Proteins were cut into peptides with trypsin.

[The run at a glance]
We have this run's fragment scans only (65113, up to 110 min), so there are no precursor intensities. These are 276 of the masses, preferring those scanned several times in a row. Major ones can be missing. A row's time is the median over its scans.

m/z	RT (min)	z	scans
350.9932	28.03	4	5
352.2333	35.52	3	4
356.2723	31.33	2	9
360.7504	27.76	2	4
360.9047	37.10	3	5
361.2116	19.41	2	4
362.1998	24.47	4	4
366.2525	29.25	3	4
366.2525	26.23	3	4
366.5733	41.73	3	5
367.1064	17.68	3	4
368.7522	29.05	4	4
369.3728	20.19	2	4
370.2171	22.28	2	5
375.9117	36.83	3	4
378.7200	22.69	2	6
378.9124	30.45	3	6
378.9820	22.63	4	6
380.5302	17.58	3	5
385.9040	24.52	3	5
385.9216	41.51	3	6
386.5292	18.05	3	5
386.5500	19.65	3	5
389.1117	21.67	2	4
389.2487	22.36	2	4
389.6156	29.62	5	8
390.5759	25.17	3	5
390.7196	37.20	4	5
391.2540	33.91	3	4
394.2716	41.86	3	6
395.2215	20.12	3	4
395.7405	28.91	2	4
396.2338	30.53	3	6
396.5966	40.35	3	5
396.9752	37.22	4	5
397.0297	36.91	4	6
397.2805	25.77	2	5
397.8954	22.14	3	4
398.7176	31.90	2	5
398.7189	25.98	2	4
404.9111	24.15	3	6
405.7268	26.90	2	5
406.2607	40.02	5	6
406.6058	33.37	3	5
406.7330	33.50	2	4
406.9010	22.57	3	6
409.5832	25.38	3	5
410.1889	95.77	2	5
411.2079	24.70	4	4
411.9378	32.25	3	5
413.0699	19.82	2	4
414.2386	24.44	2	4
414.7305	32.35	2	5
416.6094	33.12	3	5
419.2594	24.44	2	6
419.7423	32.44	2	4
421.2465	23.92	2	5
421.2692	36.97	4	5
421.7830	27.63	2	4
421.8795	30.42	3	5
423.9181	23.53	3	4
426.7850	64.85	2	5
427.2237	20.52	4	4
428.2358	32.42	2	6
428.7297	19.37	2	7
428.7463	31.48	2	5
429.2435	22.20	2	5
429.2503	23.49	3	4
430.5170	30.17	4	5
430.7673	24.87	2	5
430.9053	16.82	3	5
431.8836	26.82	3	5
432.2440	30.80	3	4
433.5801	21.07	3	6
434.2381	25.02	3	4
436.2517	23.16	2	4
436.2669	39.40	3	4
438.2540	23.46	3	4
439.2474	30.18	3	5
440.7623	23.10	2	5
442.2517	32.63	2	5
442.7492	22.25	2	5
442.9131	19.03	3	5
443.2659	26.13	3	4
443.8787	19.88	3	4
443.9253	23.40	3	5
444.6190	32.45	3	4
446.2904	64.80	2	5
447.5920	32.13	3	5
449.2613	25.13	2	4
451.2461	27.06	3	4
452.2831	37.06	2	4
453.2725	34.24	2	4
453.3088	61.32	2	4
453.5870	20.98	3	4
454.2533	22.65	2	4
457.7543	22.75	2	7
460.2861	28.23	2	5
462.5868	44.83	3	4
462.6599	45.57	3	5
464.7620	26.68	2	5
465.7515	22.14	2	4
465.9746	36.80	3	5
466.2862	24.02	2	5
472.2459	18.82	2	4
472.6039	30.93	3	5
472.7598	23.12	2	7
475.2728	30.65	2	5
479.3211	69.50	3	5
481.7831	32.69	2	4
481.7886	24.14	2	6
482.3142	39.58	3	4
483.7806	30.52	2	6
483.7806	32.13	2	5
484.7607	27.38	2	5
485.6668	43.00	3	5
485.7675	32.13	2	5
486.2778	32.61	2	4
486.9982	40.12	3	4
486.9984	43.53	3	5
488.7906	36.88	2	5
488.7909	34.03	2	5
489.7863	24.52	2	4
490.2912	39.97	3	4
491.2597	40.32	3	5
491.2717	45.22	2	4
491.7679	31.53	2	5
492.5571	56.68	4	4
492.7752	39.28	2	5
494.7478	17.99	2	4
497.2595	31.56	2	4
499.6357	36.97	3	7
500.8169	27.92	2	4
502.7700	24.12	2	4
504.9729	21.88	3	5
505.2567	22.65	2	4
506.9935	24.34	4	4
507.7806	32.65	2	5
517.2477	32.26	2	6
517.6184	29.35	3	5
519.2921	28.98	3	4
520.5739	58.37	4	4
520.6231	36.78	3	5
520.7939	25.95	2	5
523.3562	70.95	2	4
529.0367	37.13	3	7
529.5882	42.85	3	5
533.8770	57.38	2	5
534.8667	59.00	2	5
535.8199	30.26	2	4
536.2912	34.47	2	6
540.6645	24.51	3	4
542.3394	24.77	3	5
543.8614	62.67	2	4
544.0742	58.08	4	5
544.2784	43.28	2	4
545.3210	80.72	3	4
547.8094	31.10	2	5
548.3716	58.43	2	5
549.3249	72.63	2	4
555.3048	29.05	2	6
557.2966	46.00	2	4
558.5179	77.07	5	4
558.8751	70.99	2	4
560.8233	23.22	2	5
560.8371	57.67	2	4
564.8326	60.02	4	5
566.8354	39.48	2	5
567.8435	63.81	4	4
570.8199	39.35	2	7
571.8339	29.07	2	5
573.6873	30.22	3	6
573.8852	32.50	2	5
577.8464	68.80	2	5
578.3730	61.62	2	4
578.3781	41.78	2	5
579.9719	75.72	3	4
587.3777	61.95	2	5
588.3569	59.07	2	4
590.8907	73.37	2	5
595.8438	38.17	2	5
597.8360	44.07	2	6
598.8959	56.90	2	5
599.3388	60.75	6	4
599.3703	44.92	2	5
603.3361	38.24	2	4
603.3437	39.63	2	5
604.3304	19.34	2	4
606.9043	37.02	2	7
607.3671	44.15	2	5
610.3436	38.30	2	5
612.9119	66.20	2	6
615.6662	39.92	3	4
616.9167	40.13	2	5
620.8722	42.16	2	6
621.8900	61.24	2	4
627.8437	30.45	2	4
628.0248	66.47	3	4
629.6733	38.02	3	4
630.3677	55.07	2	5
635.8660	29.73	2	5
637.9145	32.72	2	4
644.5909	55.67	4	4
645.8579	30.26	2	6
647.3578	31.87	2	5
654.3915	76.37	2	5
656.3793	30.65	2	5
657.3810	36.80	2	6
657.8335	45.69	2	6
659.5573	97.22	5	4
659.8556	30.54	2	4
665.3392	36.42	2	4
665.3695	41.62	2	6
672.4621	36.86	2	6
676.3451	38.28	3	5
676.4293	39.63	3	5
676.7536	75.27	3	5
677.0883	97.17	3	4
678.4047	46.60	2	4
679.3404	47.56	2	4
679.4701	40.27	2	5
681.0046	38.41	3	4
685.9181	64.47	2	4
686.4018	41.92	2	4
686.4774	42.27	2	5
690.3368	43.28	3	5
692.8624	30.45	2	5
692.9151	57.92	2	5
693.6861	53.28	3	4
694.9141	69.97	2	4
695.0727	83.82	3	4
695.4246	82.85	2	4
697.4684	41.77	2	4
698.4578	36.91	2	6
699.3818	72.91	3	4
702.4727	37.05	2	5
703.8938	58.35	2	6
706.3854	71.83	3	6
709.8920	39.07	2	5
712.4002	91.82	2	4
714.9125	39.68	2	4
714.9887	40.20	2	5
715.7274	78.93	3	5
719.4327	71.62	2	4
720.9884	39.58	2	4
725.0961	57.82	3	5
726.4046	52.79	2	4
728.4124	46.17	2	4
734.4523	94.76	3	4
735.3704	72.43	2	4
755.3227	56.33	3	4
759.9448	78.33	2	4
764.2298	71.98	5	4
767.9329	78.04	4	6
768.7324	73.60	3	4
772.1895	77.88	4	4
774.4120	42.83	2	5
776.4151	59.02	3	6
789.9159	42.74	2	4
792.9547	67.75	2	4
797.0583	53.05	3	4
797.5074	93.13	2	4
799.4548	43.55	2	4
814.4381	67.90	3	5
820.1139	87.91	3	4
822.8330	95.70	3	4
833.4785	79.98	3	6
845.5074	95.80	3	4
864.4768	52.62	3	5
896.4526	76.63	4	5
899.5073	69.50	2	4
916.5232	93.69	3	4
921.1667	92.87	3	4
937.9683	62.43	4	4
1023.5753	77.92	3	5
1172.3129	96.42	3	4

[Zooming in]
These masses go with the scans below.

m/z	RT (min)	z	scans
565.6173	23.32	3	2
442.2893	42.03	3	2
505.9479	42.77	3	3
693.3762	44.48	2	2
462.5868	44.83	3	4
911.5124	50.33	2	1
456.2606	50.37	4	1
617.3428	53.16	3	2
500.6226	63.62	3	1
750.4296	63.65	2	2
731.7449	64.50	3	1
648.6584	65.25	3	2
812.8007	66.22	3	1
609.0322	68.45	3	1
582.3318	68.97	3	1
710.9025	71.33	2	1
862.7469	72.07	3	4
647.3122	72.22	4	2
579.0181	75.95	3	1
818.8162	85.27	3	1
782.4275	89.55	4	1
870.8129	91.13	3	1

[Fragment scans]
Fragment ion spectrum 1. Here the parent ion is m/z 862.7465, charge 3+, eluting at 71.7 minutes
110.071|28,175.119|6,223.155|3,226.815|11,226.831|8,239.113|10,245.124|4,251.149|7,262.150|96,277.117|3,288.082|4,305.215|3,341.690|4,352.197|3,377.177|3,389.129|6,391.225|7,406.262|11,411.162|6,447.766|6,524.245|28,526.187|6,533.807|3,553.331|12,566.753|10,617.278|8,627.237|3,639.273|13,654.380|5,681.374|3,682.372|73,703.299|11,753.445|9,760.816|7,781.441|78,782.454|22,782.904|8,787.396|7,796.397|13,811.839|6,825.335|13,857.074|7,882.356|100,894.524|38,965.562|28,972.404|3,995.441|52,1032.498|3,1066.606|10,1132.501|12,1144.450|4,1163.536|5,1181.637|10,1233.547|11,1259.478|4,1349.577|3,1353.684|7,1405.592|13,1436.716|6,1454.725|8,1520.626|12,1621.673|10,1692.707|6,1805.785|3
Fragment matches:
- 110.071: imm(H)
- 175.119: y1
- 223.155: HL-CO internal
- 239.113: TH internal
- 245.124: y2-NH3
- 251.149: HL internal
- 262.150: y2
- 277.117: FE internal
- 288.082: N[+0.9840]GD internal
- 305.215: whole tag
- 352.197: THL internal
- 377.177: y3
- 389.129: TN[+0.9840]GD internal
- 406.262: b1
- 411.162: GDTH internal
- 524.245: y4
- 553.331: b2
- 566.753: y10++
- 617.278: y11++
- 639.273: y5
- 654.380: a3
- 682.372: b3
- 703.299: y13++
- 753.445: a4
- 760.816: y14++
- 781.441: b4
- 787.396: b12-H2O++
- 796.397: b12++
- 825.335: y7
- 857.074: p-NH3+++
- 882.356: y8
- 894.524: b5
- 965.562: b6
- 995.441: y9
- 1066.606: b7
- 1132.501: y10
- 1181.637: b8
- 1233.547: y11
- 1353.684: b10
- 1405.592: y13
- 1436.716: b11-H2O
- 1454.725: b11
- 1520.626: y14
- 1621.673: y15
- 1692.707: y16
- 1805.785: y17
Plausible peptides: {"[+304.2071]-TFEVLATN[+0.9840]GDTHLGGEDFDSR": "almost certain"}

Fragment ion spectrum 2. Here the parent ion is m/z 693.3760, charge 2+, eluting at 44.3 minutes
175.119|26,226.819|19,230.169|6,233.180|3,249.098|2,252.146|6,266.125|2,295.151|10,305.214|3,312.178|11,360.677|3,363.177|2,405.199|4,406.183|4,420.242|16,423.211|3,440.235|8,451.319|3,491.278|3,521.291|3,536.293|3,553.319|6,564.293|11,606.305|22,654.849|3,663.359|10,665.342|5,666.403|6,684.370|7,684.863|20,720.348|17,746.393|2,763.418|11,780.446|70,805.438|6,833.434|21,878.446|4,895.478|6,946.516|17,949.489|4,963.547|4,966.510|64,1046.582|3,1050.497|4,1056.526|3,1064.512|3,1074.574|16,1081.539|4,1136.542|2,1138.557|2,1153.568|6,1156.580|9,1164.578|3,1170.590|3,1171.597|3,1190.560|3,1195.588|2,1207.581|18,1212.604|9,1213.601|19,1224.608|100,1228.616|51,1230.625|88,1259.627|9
Fragment matches:
- 175.119: y1
- 266.125: QH internal
- 295.151: y2-NH3
- 305.214: whole tag
- 312.178: y2
- 420.242: b1
- 423.211: y3-NH3
- 440.235: y3
- 491.278: b2
- 536.293: y4-NH3
- 553.319: y4
- 606.305: b3
- 666.403: y5
- 684.370: p-H2O++
- 684.863: p-NH3++
- 720.348: b4
- 763.418: y6-NH3
- 780.446: y6
- 805.438: a5
- 833.434: b5
- 878.446: y7-NH3
- 895.478: y7
- 946.516: b6
- 949.489: y8-NH3
- 966.510: y8
- 1046.582: a7
- 1074.574: b7
Plausible peptides: {"[+304.2071]-DADNLLQHR": "almost certain"}

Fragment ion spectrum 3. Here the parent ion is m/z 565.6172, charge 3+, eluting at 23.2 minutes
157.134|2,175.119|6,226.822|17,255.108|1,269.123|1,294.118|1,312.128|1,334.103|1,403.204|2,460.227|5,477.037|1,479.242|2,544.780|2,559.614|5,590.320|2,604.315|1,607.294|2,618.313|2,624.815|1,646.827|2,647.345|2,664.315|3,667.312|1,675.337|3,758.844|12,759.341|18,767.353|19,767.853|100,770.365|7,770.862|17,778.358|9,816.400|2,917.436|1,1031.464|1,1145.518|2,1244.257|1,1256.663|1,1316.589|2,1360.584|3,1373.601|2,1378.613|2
Fragment matches:
- 175.119: y1
- 403.204: y4
- 460.227: y5
- 479.242: b9-NH3++
- 544.780: b11++
- 559.614: p-H2O+++
- 590.320: b5
- 607.294: y6
- 618.313: b12++
- 646.827: b13++
- 647.345: b6
- 664.315: y7
- 667.312: y16++
- 675.337: b14++
- 778.358: y9
- 917.436: y10-NH3
- 1145.518: y13-NH3
- 1316.589: y16-NH3
Plausible peptides: {"[+304.2071]-GGGGGGNRGGGFGGGNR": "almost certain"}

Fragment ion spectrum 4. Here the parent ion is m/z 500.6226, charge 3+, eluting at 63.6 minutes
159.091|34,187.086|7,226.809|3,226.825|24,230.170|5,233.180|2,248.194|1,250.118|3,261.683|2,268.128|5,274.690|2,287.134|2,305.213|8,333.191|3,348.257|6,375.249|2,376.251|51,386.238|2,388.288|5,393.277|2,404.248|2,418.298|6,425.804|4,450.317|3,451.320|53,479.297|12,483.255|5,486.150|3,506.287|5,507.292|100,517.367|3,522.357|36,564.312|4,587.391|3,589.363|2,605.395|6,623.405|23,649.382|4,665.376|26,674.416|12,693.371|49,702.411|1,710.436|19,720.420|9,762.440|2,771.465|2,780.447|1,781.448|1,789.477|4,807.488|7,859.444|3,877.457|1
Fragment matches:
- 159.091: imm(W)
- 261.683: y2++
- 305.213: whole tag
- 348.257: a1
- 376.251: b1
- 404.248: y5++
- 451.320: y1
- 479.297: a2
- 507.292: b2
- 522.357: y2
- 605.395: y3-H2O
- 623.405: y3
- 665.376: a3
- 693.371: b3
- 710.436: y4
- 789.477: y5-H2O
- 807.488: y5
- 859.444: b5-H2O
- 877.457: b5
Plausible peptides: {"[+304.2071]-AMWPSTAK[+304.2071]": "almost certain"}

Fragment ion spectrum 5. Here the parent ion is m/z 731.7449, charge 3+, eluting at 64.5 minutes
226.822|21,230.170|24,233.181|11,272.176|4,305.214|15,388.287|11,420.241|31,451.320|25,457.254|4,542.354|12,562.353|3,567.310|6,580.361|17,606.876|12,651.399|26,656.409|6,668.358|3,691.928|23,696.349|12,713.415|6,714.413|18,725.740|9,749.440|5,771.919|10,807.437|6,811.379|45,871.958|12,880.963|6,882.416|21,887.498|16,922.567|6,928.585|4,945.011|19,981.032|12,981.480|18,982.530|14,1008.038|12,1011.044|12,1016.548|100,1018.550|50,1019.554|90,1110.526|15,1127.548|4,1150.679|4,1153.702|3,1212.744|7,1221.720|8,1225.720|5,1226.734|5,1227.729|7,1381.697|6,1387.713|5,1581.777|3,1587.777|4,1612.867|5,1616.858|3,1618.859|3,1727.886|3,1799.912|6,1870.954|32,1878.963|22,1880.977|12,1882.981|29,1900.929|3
Fragment matches:
- 305.214: whole tag
- 420.241: b1
- 451.320: y1
- 542.354: y4++
- 562.353: y2-H2O
- 567.310: b2
- 580.361: y2
- 606.876: y5++
- 651.399: y3
- 656.409: y6++
- 668.358: a3
- 691.928: y7++
- 696.349: b3
- 725.740: p-H2O+++
- 749.440: y8++
- 771.919: b8++
- 807.437: b9++
- 811.379: b4
- 871.958: b10++
- 882.416: b5
- 887.498: y10++
- 981.480: b6
- 1110.526: b7
- 1212.744: y5
Plausible peptides: {"[+304.2071]-DFEDAVEK[+304.2071]AEK[+304.2071]": "almost certain"}

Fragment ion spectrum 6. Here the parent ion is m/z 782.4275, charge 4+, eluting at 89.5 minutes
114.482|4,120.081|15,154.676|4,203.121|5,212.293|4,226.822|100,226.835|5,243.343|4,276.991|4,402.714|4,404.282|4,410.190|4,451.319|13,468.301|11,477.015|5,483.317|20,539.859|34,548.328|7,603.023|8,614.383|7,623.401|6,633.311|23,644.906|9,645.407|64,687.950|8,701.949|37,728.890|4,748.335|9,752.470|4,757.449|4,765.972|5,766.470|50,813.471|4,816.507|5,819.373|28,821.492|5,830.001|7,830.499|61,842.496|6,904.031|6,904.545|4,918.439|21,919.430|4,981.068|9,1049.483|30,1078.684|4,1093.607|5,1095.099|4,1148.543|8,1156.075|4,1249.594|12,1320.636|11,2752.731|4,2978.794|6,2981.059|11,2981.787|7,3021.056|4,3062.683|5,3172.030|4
Fragment matches:
- 120.081: imm(F)
- 410.190: y7++
- 483.317: b3++
- 539.859: b4++
- 633.311: y5
- 645.407: b6++
- 701.949: b7++
- 748.335: y6
- 766.470: b8++
- 819.373: y7
- 821.492: b9-H2O++
- 830.499: b9++
- 904.031: b10++
- 918.439: y8
- 981.068: b12-H2O++
- 1049.483: y9
- 1148.543: y10
- 1249.594: y11
- 1320.636: y12
Plausible peptides: {"[+304.2071]-K[+304.2071]IDLPNIEQFATVMVADGYTHR": "almost certain"}

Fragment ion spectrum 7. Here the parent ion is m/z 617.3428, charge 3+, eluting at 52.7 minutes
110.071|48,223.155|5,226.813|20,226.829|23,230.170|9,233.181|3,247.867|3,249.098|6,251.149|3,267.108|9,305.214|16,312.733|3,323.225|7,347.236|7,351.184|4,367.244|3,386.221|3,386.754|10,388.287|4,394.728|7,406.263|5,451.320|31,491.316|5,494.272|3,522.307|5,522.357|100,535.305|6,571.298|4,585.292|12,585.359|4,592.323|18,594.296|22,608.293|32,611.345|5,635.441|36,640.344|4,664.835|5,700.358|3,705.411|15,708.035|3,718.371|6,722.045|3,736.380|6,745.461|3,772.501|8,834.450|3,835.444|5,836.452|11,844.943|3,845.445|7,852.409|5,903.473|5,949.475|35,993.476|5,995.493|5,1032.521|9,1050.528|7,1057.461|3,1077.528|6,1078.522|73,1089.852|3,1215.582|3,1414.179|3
Fragment matches:
- 110.071: imm(H)
- 223.155: HI-CO internal
- 249.098: EH-H2O internal
- 251.149: HI internal
- 267.108: EH internal
- 305.214: whole tag
- 386.754: y4++
- 406.263: b1
- 451.320: y1
- 522.357: y2
- 535.305: b2
- 592.323: b3
- 608.293: b8++
- 611.345: p-H2O+++
- 635.441: y3
- 664.835: b9++
- 700.358: b10++
- 705.411: b4
- 772.501: y4
- 834.450: b5
- 949.475: b6
- 1050.528: a7
- 1078.522: b7
- 1215.582: b8
Plausible peptides: {"[+304.2071]-TEGLT[+27.9949]DEHIAK[+304.2071]": "highly likely"}

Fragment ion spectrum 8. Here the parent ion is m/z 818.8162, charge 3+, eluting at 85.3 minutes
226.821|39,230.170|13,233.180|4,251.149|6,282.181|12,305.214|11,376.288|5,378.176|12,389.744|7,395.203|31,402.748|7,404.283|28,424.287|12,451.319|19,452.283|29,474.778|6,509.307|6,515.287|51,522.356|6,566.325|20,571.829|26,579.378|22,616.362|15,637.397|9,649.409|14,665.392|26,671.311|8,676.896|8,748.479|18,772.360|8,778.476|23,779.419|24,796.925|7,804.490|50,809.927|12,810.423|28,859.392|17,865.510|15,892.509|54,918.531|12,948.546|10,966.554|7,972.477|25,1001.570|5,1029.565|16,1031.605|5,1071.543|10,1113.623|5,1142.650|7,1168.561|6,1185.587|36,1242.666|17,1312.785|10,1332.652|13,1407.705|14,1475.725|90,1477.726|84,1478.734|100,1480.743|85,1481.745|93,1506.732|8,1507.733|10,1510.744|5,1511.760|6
Fragment matches:
- 282.181: PLA internal
- 305.214: whole tag
- 376.288: a1
- 402.748: y5++
- 404.283: b1
- 451.319: y1
- 509.307: PLALN internal
- 515.287: b6++
- 522.356: y2
- 571.829: b7++
- 579.378: y3
- 616.362: b3
- 676.896: b9++
- 779.419: b4
- 804.490: y5
- 892.509: b5
- 918.531: y6
- 1001.570: a6
- 1029.565: b6
- 1142.650: b7
- 1312.785: y10
Plausible peptides: {"[+304.2071]-VPDYIHLPLALNPQGAK[+304.2071]": "almost certain"}
Probably mixed in: [+304.2071]-FNVLSTFEYGR, 2+, precursor 818.94. Ions: y3 395.203, b2 566.325, b3 665.392, y5 671.311, y6 772.360, b4 778.476, y7 859.392, b5 865.510, b6 966.554, y8 972.477, y9 1071.543, b7 1113.623, y10 1185.587, b8 1242.666

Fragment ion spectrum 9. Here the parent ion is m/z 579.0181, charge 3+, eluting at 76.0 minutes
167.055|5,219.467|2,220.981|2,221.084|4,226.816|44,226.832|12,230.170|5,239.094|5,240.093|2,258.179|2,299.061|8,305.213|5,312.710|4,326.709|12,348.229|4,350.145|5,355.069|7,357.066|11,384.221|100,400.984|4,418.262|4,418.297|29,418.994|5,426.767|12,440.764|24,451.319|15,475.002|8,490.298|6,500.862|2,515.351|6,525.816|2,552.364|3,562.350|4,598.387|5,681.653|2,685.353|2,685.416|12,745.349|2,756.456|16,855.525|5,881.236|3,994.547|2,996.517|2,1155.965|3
Fragment matches:
- 305.213: whole tag
- 326.709: b3++
- 350.145: PHD internal
- 384.221: b4++
- 418.297: b1
- 440.764: b5++
- 451.319: y1
- 490.298: b6++
- 515.351: b2
- 525.816: b7++
- 598.387: y2
- 685.416: y3
- 756.456: y4
- 855.525: y5
Plausible peptides: {"[+304.2071]-LPHDLVASFK[+304.2071]": "almost certain"}

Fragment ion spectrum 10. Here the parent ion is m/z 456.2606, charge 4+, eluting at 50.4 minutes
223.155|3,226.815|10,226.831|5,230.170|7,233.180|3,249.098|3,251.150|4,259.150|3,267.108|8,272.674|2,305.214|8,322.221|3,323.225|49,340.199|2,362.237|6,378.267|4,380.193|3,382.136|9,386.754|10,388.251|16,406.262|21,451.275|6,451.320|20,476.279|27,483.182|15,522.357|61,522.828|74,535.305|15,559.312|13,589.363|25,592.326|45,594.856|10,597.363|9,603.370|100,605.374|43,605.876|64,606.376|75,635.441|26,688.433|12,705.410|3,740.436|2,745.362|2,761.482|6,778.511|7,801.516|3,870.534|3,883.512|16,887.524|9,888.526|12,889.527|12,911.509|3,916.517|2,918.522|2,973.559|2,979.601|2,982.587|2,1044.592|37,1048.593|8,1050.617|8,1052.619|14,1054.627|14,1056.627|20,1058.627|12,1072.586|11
Compared with scan 7, the neutral mass is about 27.99 Da lighter. Shared peaks include that scan's b1, b2, b3, b4, y1, y2, y3 and y4++.
Fragment matches:
- 305.214: whole tag
- 378.267: a1
- 380.193: EHI internal
- 382.136: DEH internal
- 386.754: y4++
- 406.262: b1
- 451.275: y5++
- 451.320: y1
- 483.182: TDEH internal
- 522.357: y2
- 535.305: b2
- 559.312: y7++
- 592.326: b3
- 635.441: y3
- 705.410: b4
- 911.509: p++
Plausible peptides: {"[+304.2071]-TEGLTDEHIAK[+304.2071]": "almost certain"}

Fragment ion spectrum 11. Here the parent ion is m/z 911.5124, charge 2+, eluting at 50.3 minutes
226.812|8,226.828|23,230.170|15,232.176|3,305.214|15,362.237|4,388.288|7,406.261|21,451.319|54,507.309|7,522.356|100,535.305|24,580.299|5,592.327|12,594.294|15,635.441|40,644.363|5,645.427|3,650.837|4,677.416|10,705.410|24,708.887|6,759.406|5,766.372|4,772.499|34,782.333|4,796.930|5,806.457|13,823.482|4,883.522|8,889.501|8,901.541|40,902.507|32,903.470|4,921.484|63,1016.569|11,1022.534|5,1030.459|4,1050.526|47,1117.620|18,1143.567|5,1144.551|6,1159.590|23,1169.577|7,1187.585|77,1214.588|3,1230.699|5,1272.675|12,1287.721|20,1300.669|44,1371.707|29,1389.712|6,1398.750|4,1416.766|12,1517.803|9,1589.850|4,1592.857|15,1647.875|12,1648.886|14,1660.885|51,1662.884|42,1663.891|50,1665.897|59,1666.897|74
The same neutral mass as scan 10, at another charge and at about the same time. Shared peaks include scan 10's b1, b2, b3, b4, y1, y2 and y3.
Fragment matches:
- 305.214: whole tag
- 406.261: b1
- 451.319: y1
- 507.309: a2
- 522.356: y2
- 535.305: b2
- 592.327: b3
- 594.294: b8++
- 635.441: y3
- 644.363: y9++
- 650.837: b9++
- 677.416: a4
- 705.410: b4
- 708.887: y10++
- 772.499: y4
- 806.457: b5
- 901.541: y5
- 902.507: p-H2O++
- 903.470: b6-H2O
- 921.484: b6
- 1016.569: y6
- 1022.534: a7
- 1050.526: b7
- 1117.620: y7
- 1159.590: a8
- 1169.577: b8-H2O
- 1187.585: b8
- 1230.699: y8
- 1272.675: a9
- 1287.721: y9
- 1300.669: b9
- 1371.707: b10
- 1398.750: y10-H2O
- 1416.766: y10
Plausible peptides: {"[+304.2071]-TEGLTDEHIAK[+304.2071]": "almost certain"}

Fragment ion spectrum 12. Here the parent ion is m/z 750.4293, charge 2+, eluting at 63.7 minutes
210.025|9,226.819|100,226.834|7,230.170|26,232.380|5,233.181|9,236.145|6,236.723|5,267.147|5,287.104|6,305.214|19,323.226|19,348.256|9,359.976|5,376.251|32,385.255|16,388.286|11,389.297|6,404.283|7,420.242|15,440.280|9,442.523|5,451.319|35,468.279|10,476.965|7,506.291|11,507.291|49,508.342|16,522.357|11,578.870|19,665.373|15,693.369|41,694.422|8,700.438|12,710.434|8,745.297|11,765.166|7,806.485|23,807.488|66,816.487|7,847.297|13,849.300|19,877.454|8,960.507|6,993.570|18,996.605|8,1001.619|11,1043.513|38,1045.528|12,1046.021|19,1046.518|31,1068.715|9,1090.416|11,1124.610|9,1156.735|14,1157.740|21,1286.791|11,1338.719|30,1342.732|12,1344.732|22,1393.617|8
The same neutral mass as scan 4, at another charge and at about the same time. Shared peaks include scan 4's b1, b2, b3, b5, y1, y2, y4 and y5.
Fragment matches:
- 305.214: whole tag
- 348.256: a1
- 376.251: b1
- 451.319: y1
- 507.291: b2
- 522.357: y2
- 665.373: a3
- 693.369: b3
- 710.434: y4
- 807.488: y5
- 877.454: b5
- 993.570: y6
- 1124.610: y7
Plausible peptides: {"[+304.2071]-AMWPSTAK[+304.2071]": "almost certain"}

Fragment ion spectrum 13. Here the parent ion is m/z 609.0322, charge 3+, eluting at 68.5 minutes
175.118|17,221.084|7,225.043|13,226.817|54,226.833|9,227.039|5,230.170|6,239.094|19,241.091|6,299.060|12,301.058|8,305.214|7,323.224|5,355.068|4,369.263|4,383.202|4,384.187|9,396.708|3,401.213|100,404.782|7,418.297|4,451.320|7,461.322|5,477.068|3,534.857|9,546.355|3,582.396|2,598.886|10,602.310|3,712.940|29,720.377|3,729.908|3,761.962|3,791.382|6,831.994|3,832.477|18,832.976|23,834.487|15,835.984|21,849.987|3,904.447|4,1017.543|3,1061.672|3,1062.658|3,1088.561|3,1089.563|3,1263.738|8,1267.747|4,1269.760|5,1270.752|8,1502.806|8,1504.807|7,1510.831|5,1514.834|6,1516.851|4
Fragment matches:
- 175.118: y1
- 305.214: whole tag
- 369.263: b1++
- 383.202: y3-H2O
- 384.187: y3-NH3
- 401.213: y3
- 404.782: b2++
- 461.322: b3++
- 534.857: b4++
- 598.886: b5++
- 712.940: b7++
- 904.447: y7
- 1017.543: y8
- 1088.561: y9
- 1089.563: y9 isotope
Plausible peptides: {"[+304.2071]-K[+304.2071]ALFQLDPER": "almost certain"}

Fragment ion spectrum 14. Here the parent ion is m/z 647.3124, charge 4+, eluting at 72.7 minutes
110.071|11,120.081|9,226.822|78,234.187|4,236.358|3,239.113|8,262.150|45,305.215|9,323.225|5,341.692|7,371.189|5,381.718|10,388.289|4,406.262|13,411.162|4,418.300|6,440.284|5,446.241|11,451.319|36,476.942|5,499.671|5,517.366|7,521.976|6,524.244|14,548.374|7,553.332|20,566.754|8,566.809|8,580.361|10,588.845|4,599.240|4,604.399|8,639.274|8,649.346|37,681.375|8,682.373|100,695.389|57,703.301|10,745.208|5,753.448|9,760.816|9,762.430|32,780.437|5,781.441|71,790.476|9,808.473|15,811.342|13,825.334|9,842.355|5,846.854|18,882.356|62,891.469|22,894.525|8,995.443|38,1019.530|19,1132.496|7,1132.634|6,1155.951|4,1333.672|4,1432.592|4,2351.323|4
The same neutral mass as scan 1, in a different charge state. Shared peaks include scan 1's y5, y7, y8, y9, y10, y10++, y13++ and y14++.
Fragment matches:
- 110.071: imm(H)
- 120.081: imm(F)
- 239.113: TH internal
- 262.150: y2
- 305.215: whole tag
- 406.262: b1
- 411.162: GDTH internal
- 524.244: y4
- 553.332: b2
- 566.754: y10++
- 639.274: y5
- 682.373: b3
- 703.301: y13++
- 753.448: a4
- 760.816: y14++
- 781.441: b4
- 811.342: y15++
- 825.334: y7
- 846.854: y16++
- 882.356: y8
- 894.525: b5
- 995.443: y9
- 1132.496: y10
Plausible peptides: {"[+304.2071]-TFEVLATN[+0.9840]GDTHLGGEDFDSR": "almost certain"}

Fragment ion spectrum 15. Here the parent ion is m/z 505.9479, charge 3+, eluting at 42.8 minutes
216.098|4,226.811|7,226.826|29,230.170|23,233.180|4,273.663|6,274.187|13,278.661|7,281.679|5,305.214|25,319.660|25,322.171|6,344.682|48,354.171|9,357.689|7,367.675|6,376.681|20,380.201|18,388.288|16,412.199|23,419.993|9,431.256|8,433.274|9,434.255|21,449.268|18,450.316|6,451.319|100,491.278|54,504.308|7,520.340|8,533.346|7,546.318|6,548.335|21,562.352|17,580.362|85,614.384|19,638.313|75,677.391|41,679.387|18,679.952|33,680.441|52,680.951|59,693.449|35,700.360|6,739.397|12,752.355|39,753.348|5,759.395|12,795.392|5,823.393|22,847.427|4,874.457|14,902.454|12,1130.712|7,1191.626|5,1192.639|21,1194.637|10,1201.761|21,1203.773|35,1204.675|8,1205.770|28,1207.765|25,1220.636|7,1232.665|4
Fragment matches:
- 281.679: y2-H2O++
- 305.214: whole tag
- 431.256: y5-NH3++
- 434.255: b1
- 451.319: y1
- 491.278: b2
- 562.352: y2-H2O
- 580.362: y2
- 638.313: b3
- 693.449: y3
- 752.355: b4
- 759.395: b5-CH4SO
- 823.393: b5
Plausible peptides: {"[+304.2071]-EGM[+15.9949]NAIEK[+304.2071]": "almost certain"}

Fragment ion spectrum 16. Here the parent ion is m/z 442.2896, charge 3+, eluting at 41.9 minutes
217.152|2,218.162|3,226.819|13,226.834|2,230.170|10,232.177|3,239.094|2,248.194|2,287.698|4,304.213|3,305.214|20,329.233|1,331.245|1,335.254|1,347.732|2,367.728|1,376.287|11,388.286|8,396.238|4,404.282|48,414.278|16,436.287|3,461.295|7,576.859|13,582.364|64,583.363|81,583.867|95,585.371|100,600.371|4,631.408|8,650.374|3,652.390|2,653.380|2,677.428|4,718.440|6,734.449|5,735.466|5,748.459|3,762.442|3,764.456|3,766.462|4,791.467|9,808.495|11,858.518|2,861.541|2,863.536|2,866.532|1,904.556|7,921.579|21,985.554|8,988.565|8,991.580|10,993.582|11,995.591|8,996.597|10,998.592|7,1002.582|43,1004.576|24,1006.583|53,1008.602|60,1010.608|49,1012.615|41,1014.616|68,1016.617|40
Fragment matches:
- 304.213: y2++
- 305.214: whole tag
- 347.732: y3++
- 367.728: y4-NH3++
- 376.287: a1
- 396.238: y5-NH3++
- 404.282: b1
- 436.287: p-H2O+++
- 461.295: y6++
- 631.408: b4
- 677.428: y3-NH3
- 718.440: b5
- 734.449: y4-NH3
- 791.467: y5-NH3
- 808.495: y5
- 904.556: y6-NH3
- 921.579: y6
Plausible peptides: {"[+304.2071]-VLGGSK[+304.2071]R": "highly likely"}

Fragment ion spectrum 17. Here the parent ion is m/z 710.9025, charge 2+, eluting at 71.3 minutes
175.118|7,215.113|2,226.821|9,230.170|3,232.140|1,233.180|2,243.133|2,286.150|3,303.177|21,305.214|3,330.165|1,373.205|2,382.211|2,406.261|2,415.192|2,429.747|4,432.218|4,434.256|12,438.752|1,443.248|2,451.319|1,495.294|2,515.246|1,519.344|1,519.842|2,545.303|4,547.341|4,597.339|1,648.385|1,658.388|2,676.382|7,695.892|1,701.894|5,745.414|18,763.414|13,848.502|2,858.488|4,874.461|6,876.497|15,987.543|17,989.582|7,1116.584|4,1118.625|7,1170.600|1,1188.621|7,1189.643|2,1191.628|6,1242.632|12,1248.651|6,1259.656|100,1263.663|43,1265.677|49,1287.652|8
Fragment matches:
- 175.118: y1
- 215.113: y2-NH3
- 232.140: y2
- 286.150: y3-NH3
- 303.177: y3
- 305.214: whole tag
- 330.165: IES internal
- 406.261: a1
- 415.192: y4-NH3
- 432.218: y4
- 434.256: b1
- 443.248: IESI internal
- 519.344: a2
- 545.303: y5
- 547.341: b2
- 648.385: a3
- 658.388: y6
- 676.382: b3
- 701.894: p-H2O++
- 745.414: y7
- 763.414: b4
- 848.502: a5
- 858.488: b5-H2O
- 874.461: y8
- 876.497: b5
- 987.543: y9
- 989.582: b6
- 1118.625: b7
Plausible peptides: {"[+304.2071]-EIESIIEAGR": "almost certain"}

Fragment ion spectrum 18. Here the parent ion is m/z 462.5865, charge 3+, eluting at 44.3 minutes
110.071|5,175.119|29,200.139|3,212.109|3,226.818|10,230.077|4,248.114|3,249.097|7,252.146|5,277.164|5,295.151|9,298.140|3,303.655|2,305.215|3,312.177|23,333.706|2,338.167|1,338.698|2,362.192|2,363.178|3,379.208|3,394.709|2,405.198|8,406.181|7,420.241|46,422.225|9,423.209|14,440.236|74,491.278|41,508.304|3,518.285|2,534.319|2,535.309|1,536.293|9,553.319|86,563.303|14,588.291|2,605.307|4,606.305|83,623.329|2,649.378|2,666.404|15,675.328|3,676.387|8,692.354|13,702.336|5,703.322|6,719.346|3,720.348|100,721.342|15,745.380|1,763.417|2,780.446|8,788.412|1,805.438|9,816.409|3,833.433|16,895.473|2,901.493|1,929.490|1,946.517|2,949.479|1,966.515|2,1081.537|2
Same neutral mass as scan 2, in a different charge state and at about the same time. The peaks in common include scan 2's y1, y2, y3, y4, y5, y6, y7 and y8.
Fragment matches:
- 110.071: imm(H)
- 175.119: y1
- 212.109: y3-NH3++
- 230.077: DN internal
- 277.164: y4++
- 295.151: y2-NH3
- 305.215: whole tag
- 312.177: y2
- 333.706: y5++
- 379.208: LQH internal
- 420.241: b1
- 422.225: y3-H2O
- 423.209: y3-NH3
- 440.236: y3
- 491.278: b2
- 535.309: y4-H2O
- 536.293: y4-NH3
- 553.319: y4
- 588.291: b3-H2O
- 606.305: b3
- 649.378: y5-NH3
- 666.404: y5
- 692.354: a4
- 702.336: b4-H2O
- 703.322: b4-NH3
- 720.348: b4
- 763.417: y6-NH3
- 780.446: y6
- 805.438: a5
- 816.409: b5-NH3
- 833.433: b5
- 895.473: y7
- 929.490: b6-NH3
- 946.517: b6
- 949.479: y8-NH3
- 966.515: y8
Plausible peptides: {"[+304.2071]-DADNLLQHR": "almost certain"}

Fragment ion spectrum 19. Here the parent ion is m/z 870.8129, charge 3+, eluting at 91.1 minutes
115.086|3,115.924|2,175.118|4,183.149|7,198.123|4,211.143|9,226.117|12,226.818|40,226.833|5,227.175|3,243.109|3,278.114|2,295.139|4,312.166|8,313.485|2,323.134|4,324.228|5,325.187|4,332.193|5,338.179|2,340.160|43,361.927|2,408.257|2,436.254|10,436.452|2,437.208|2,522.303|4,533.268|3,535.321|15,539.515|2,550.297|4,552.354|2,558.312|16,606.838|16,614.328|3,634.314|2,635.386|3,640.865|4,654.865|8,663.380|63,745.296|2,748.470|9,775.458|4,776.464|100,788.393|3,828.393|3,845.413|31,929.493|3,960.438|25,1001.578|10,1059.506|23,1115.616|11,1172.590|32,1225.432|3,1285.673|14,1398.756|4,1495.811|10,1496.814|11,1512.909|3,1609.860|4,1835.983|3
Fragment matches:
- 175.118: y1
- 183.149: IP-CO internal
- 198.123: PQ-CO internal
- 211.143: IP internal
- 226.117: PQ internal
- 227.175: LI internal
- 243.109: QN internal
- 324.228: PLI internal
- 325.187: NPL internal
- 338.179: y2
- 340.160: PQN internal
- 408.257: a1
- 436.254: b1
- 535.321: b2
- 550.297: PQNPL internal
- 614.328: y4
- 635.386: a3
- 663.380: b3
- 748.470: a4
- 776.464: b4
- 788.393: y6
- 828.393: y7-NH3
- 845.413: y7
- 960.438: y8
- 1001.578: b6
- 1059.506: y9
- 1115.616: b7
- 1172.590: y10
- 1285.673: y11
- 1398.756: y12
- 1495.811: y13
- 1496.814: y13 isotope
- 1609.860: y14
Plausible peptides: {"[+304.2071]-MVQIPQNPLILVDGSSYLYR": "almost certain"}

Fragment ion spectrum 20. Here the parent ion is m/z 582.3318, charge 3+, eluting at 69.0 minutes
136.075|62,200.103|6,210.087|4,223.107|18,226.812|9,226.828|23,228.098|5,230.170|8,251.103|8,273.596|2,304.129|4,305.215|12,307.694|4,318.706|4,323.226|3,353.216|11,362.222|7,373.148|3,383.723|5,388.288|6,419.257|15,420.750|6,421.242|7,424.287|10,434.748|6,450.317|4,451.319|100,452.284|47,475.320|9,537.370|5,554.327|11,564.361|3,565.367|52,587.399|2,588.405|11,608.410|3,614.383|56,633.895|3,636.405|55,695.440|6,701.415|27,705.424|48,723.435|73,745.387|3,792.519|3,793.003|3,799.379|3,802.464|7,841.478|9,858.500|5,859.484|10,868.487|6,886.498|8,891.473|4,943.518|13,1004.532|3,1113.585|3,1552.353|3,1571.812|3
Fragment matches:
- 136.075: imm(Y)
- 223.107: SY-CO internal
- 251.103: SY internal
- 305.215: whole tag
- 307.694: y2++
- 421.242: y5-H2O++
- 424.287: a1
- 451.319: y1
- 452.284: b1
- 537.370: a2
- 565.367: b2
- 608.410: a3
- 614.383: y2
- 636.405: b3
- 695.440: a4
- 701.415: y3
- 705.424: b4-H2O
- 723.435: b4
- 802.464: y4
- 841.478: y5-H2O
- 858.500: a5
- 859.484: y5
- 868.487: b5-H2O
- 886.498: b5
- 943.518: b6
- 1004.532: y6-H2O
- 1113.585: b8-H2O
Plausible peptides: {"[+304.2071]-FIASYGTSYK[+304.2071]": "almost certain"}

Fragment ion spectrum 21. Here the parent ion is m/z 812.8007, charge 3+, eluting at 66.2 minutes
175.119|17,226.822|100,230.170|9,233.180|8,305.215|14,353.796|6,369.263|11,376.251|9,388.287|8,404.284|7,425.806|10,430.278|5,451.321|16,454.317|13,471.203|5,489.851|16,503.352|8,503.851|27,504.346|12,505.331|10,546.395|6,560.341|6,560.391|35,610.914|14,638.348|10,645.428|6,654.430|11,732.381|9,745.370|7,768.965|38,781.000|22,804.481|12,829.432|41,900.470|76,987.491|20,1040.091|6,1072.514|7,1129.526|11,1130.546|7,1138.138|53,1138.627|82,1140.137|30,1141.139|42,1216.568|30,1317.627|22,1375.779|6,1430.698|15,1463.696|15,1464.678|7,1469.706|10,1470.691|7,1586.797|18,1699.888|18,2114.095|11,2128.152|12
Fragment matches:
- 175.119: y1
- 305.215: whole tag
- 369.263: b1++
- 425.806: b2++
- 430.278: y4
- 454.317: b3++
- 471.203: PGMNA internal
- 503.851: b4++
- 560.391: b5++
- 610.914: b6++
- 645.428: b7-H2O++
- 654.430: b7++
- 732.381: y7
- 768.965: b10++
- 804.481: b11++
- 829.432: y8
- 900.470: y9
- 1072.514: y11
- 1129.526: y12
- 1216.568: y13
- 1317.627: y14
- 1430.698: y15
- 1586.797: y17
- 1699.888: y18
Plausible peptides: {"[+304.2071]-K[+304.2071]IGVLTSGGDAPGMNAAIR": "almost certain"}

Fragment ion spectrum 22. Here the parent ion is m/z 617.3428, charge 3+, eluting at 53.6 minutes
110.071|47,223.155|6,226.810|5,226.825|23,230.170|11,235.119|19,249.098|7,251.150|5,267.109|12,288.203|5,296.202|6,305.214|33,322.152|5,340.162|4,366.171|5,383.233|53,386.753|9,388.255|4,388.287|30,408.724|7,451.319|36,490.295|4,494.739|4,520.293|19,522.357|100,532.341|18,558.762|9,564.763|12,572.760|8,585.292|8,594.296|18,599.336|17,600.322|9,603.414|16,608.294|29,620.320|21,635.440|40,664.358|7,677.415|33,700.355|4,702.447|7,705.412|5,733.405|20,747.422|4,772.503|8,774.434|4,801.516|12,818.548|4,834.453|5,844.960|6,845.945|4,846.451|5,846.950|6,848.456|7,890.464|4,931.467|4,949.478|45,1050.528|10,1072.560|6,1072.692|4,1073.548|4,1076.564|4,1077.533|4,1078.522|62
Same precursor as scan 7. A modification may sit on another residue here, which would move the fragments between the two sites. Shared peaks include that scan's b7, b8++, b10++, y1, y2, y3, y4 and y4++.
Fragment matches:
- 110.071: imm(H)
- 223.155: HI-CO internal
- 249.098: EH-H2O internal
- 251.150: HI internal
- 267.109: EH internal
- 305.214: whole tag
- 386.753: y4++
- 451.319: y1
- 522.357: y2
- 608.294: b8++
- 620.320: b3
- 635.440: y3
- 700.355: b10++
- 705.412: a4
- 733.405: b4
- 772.503: y4
- 834.453: b5
- 931.467: b6-H2O
- 949.478: b6
- 1050.528: a7
- 1078.522: b7
Plausible peptides: {"[+304.2071]-T[+27.9949]EGLTDEHIAK[+304.2071]": "more likely than not"}

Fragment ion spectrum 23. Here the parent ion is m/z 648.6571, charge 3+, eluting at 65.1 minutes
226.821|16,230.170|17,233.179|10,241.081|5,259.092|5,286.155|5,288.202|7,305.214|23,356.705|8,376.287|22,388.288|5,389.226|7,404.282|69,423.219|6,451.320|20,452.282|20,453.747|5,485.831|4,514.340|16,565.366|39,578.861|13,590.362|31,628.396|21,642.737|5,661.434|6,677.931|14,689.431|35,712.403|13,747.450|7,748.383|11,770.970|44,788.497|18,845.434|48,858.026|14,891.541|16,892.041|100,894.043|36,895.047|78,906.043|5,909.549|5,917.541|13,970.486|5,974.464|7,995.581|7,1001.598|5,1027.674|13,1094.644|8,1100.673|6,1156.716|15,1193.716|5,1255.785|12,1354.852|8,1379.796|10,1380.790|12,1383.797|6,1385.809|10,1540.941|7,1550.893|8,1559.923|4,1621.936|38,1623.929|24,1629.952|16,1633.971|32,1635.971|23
Fragment matches:
- 288.202: y2
- 305.214: whole tag
- 423.219: y7++
- 452.282: b1
- 565.366: b2
- 712.403: b3
- 748.383: y6
- 845.434: y7
- 970.486: b5
Plausible peptides: {"[+304.2071]-FLM[+15.9949]EEEPTTEEIR": "highly likely"}
Probably mixed in: [+304.2071]-VWVVEGSK[+304.2071]K[+304.2071], 3+, precursor 648.74. Ions: y1 451.320, b2 590.362, b3 689.431, b4 788.497, b5 917.541, y4 1027.674, y5 1156.716, y6 1255.785, y7 1354.852, y8 1540.941

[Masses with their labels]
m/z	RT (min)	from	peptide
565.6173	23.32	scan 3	[+304.2071]-GGGGGGNRGGGFGGGNR
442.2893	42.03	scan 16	[+304.2071]-VLGGSK[+304.2071]R
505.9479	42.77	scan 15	[+304.2071]-EGM[+15.9949]NAIEK[+304.2071]
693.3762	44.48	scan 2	[+304.2071]-DADNLLQHR
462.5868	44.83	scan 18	[+304.2071]-DADNLLQHR
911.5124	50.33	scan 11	[+304.2071]-TEGLTDEHIAK[+304.2071]
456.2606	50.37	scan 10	[+304.2071]-TEGLTDEHIAK[+304.2071]
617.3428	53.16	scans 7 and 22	[+304.2071]-TEGLT[+27.9949]DEHIAK[+304.2071]
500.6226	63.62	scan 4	[+304.2071]-AMWPSTAK[+304.2071]
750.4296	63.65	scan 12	[+304.2071]-AMWPSTAK[+304.2071]
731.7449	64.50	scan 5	[+304.2071]-DFEDAVEK[+304.2071]AEK[+304.2071]
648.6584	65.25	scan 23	[+304.2071]-FLM[+15.9949]EEEPTTEEIR
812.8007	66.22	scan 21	[+304.2071]-K[+304.2071]IGVLTSGGDAPGMNAAIR
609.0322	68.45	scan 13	[+304.2071]-K[+304.2071]ALFQLDPER
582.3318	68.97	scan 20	[+304.2071]-FIASYGTSYK[+304.2071]
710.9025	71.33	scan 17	[+304.2071]-EIESIIEAGR
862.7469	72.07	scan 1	[+304.2071]-TFEVLATN[+0.9840]GDTHLGGEDFDSR
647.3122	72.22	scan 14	[+304.2071]-TFEVLATN[+0.9840]GDTHLGGEDFDSR
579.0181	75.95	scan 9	[+304.2071]-LPHDLVASFK[+304.2071]
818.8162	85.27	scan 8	[+304.2071]-VPDYIHLPLALNPQGAK[+304.2071]
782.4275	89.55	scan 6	[+304.2071]-K[+304.2071]IDLPNIEQFATVMVADGYTHR
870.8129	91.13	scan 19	[+304.2071]-MVQIPQNPLILVDGSSYLYR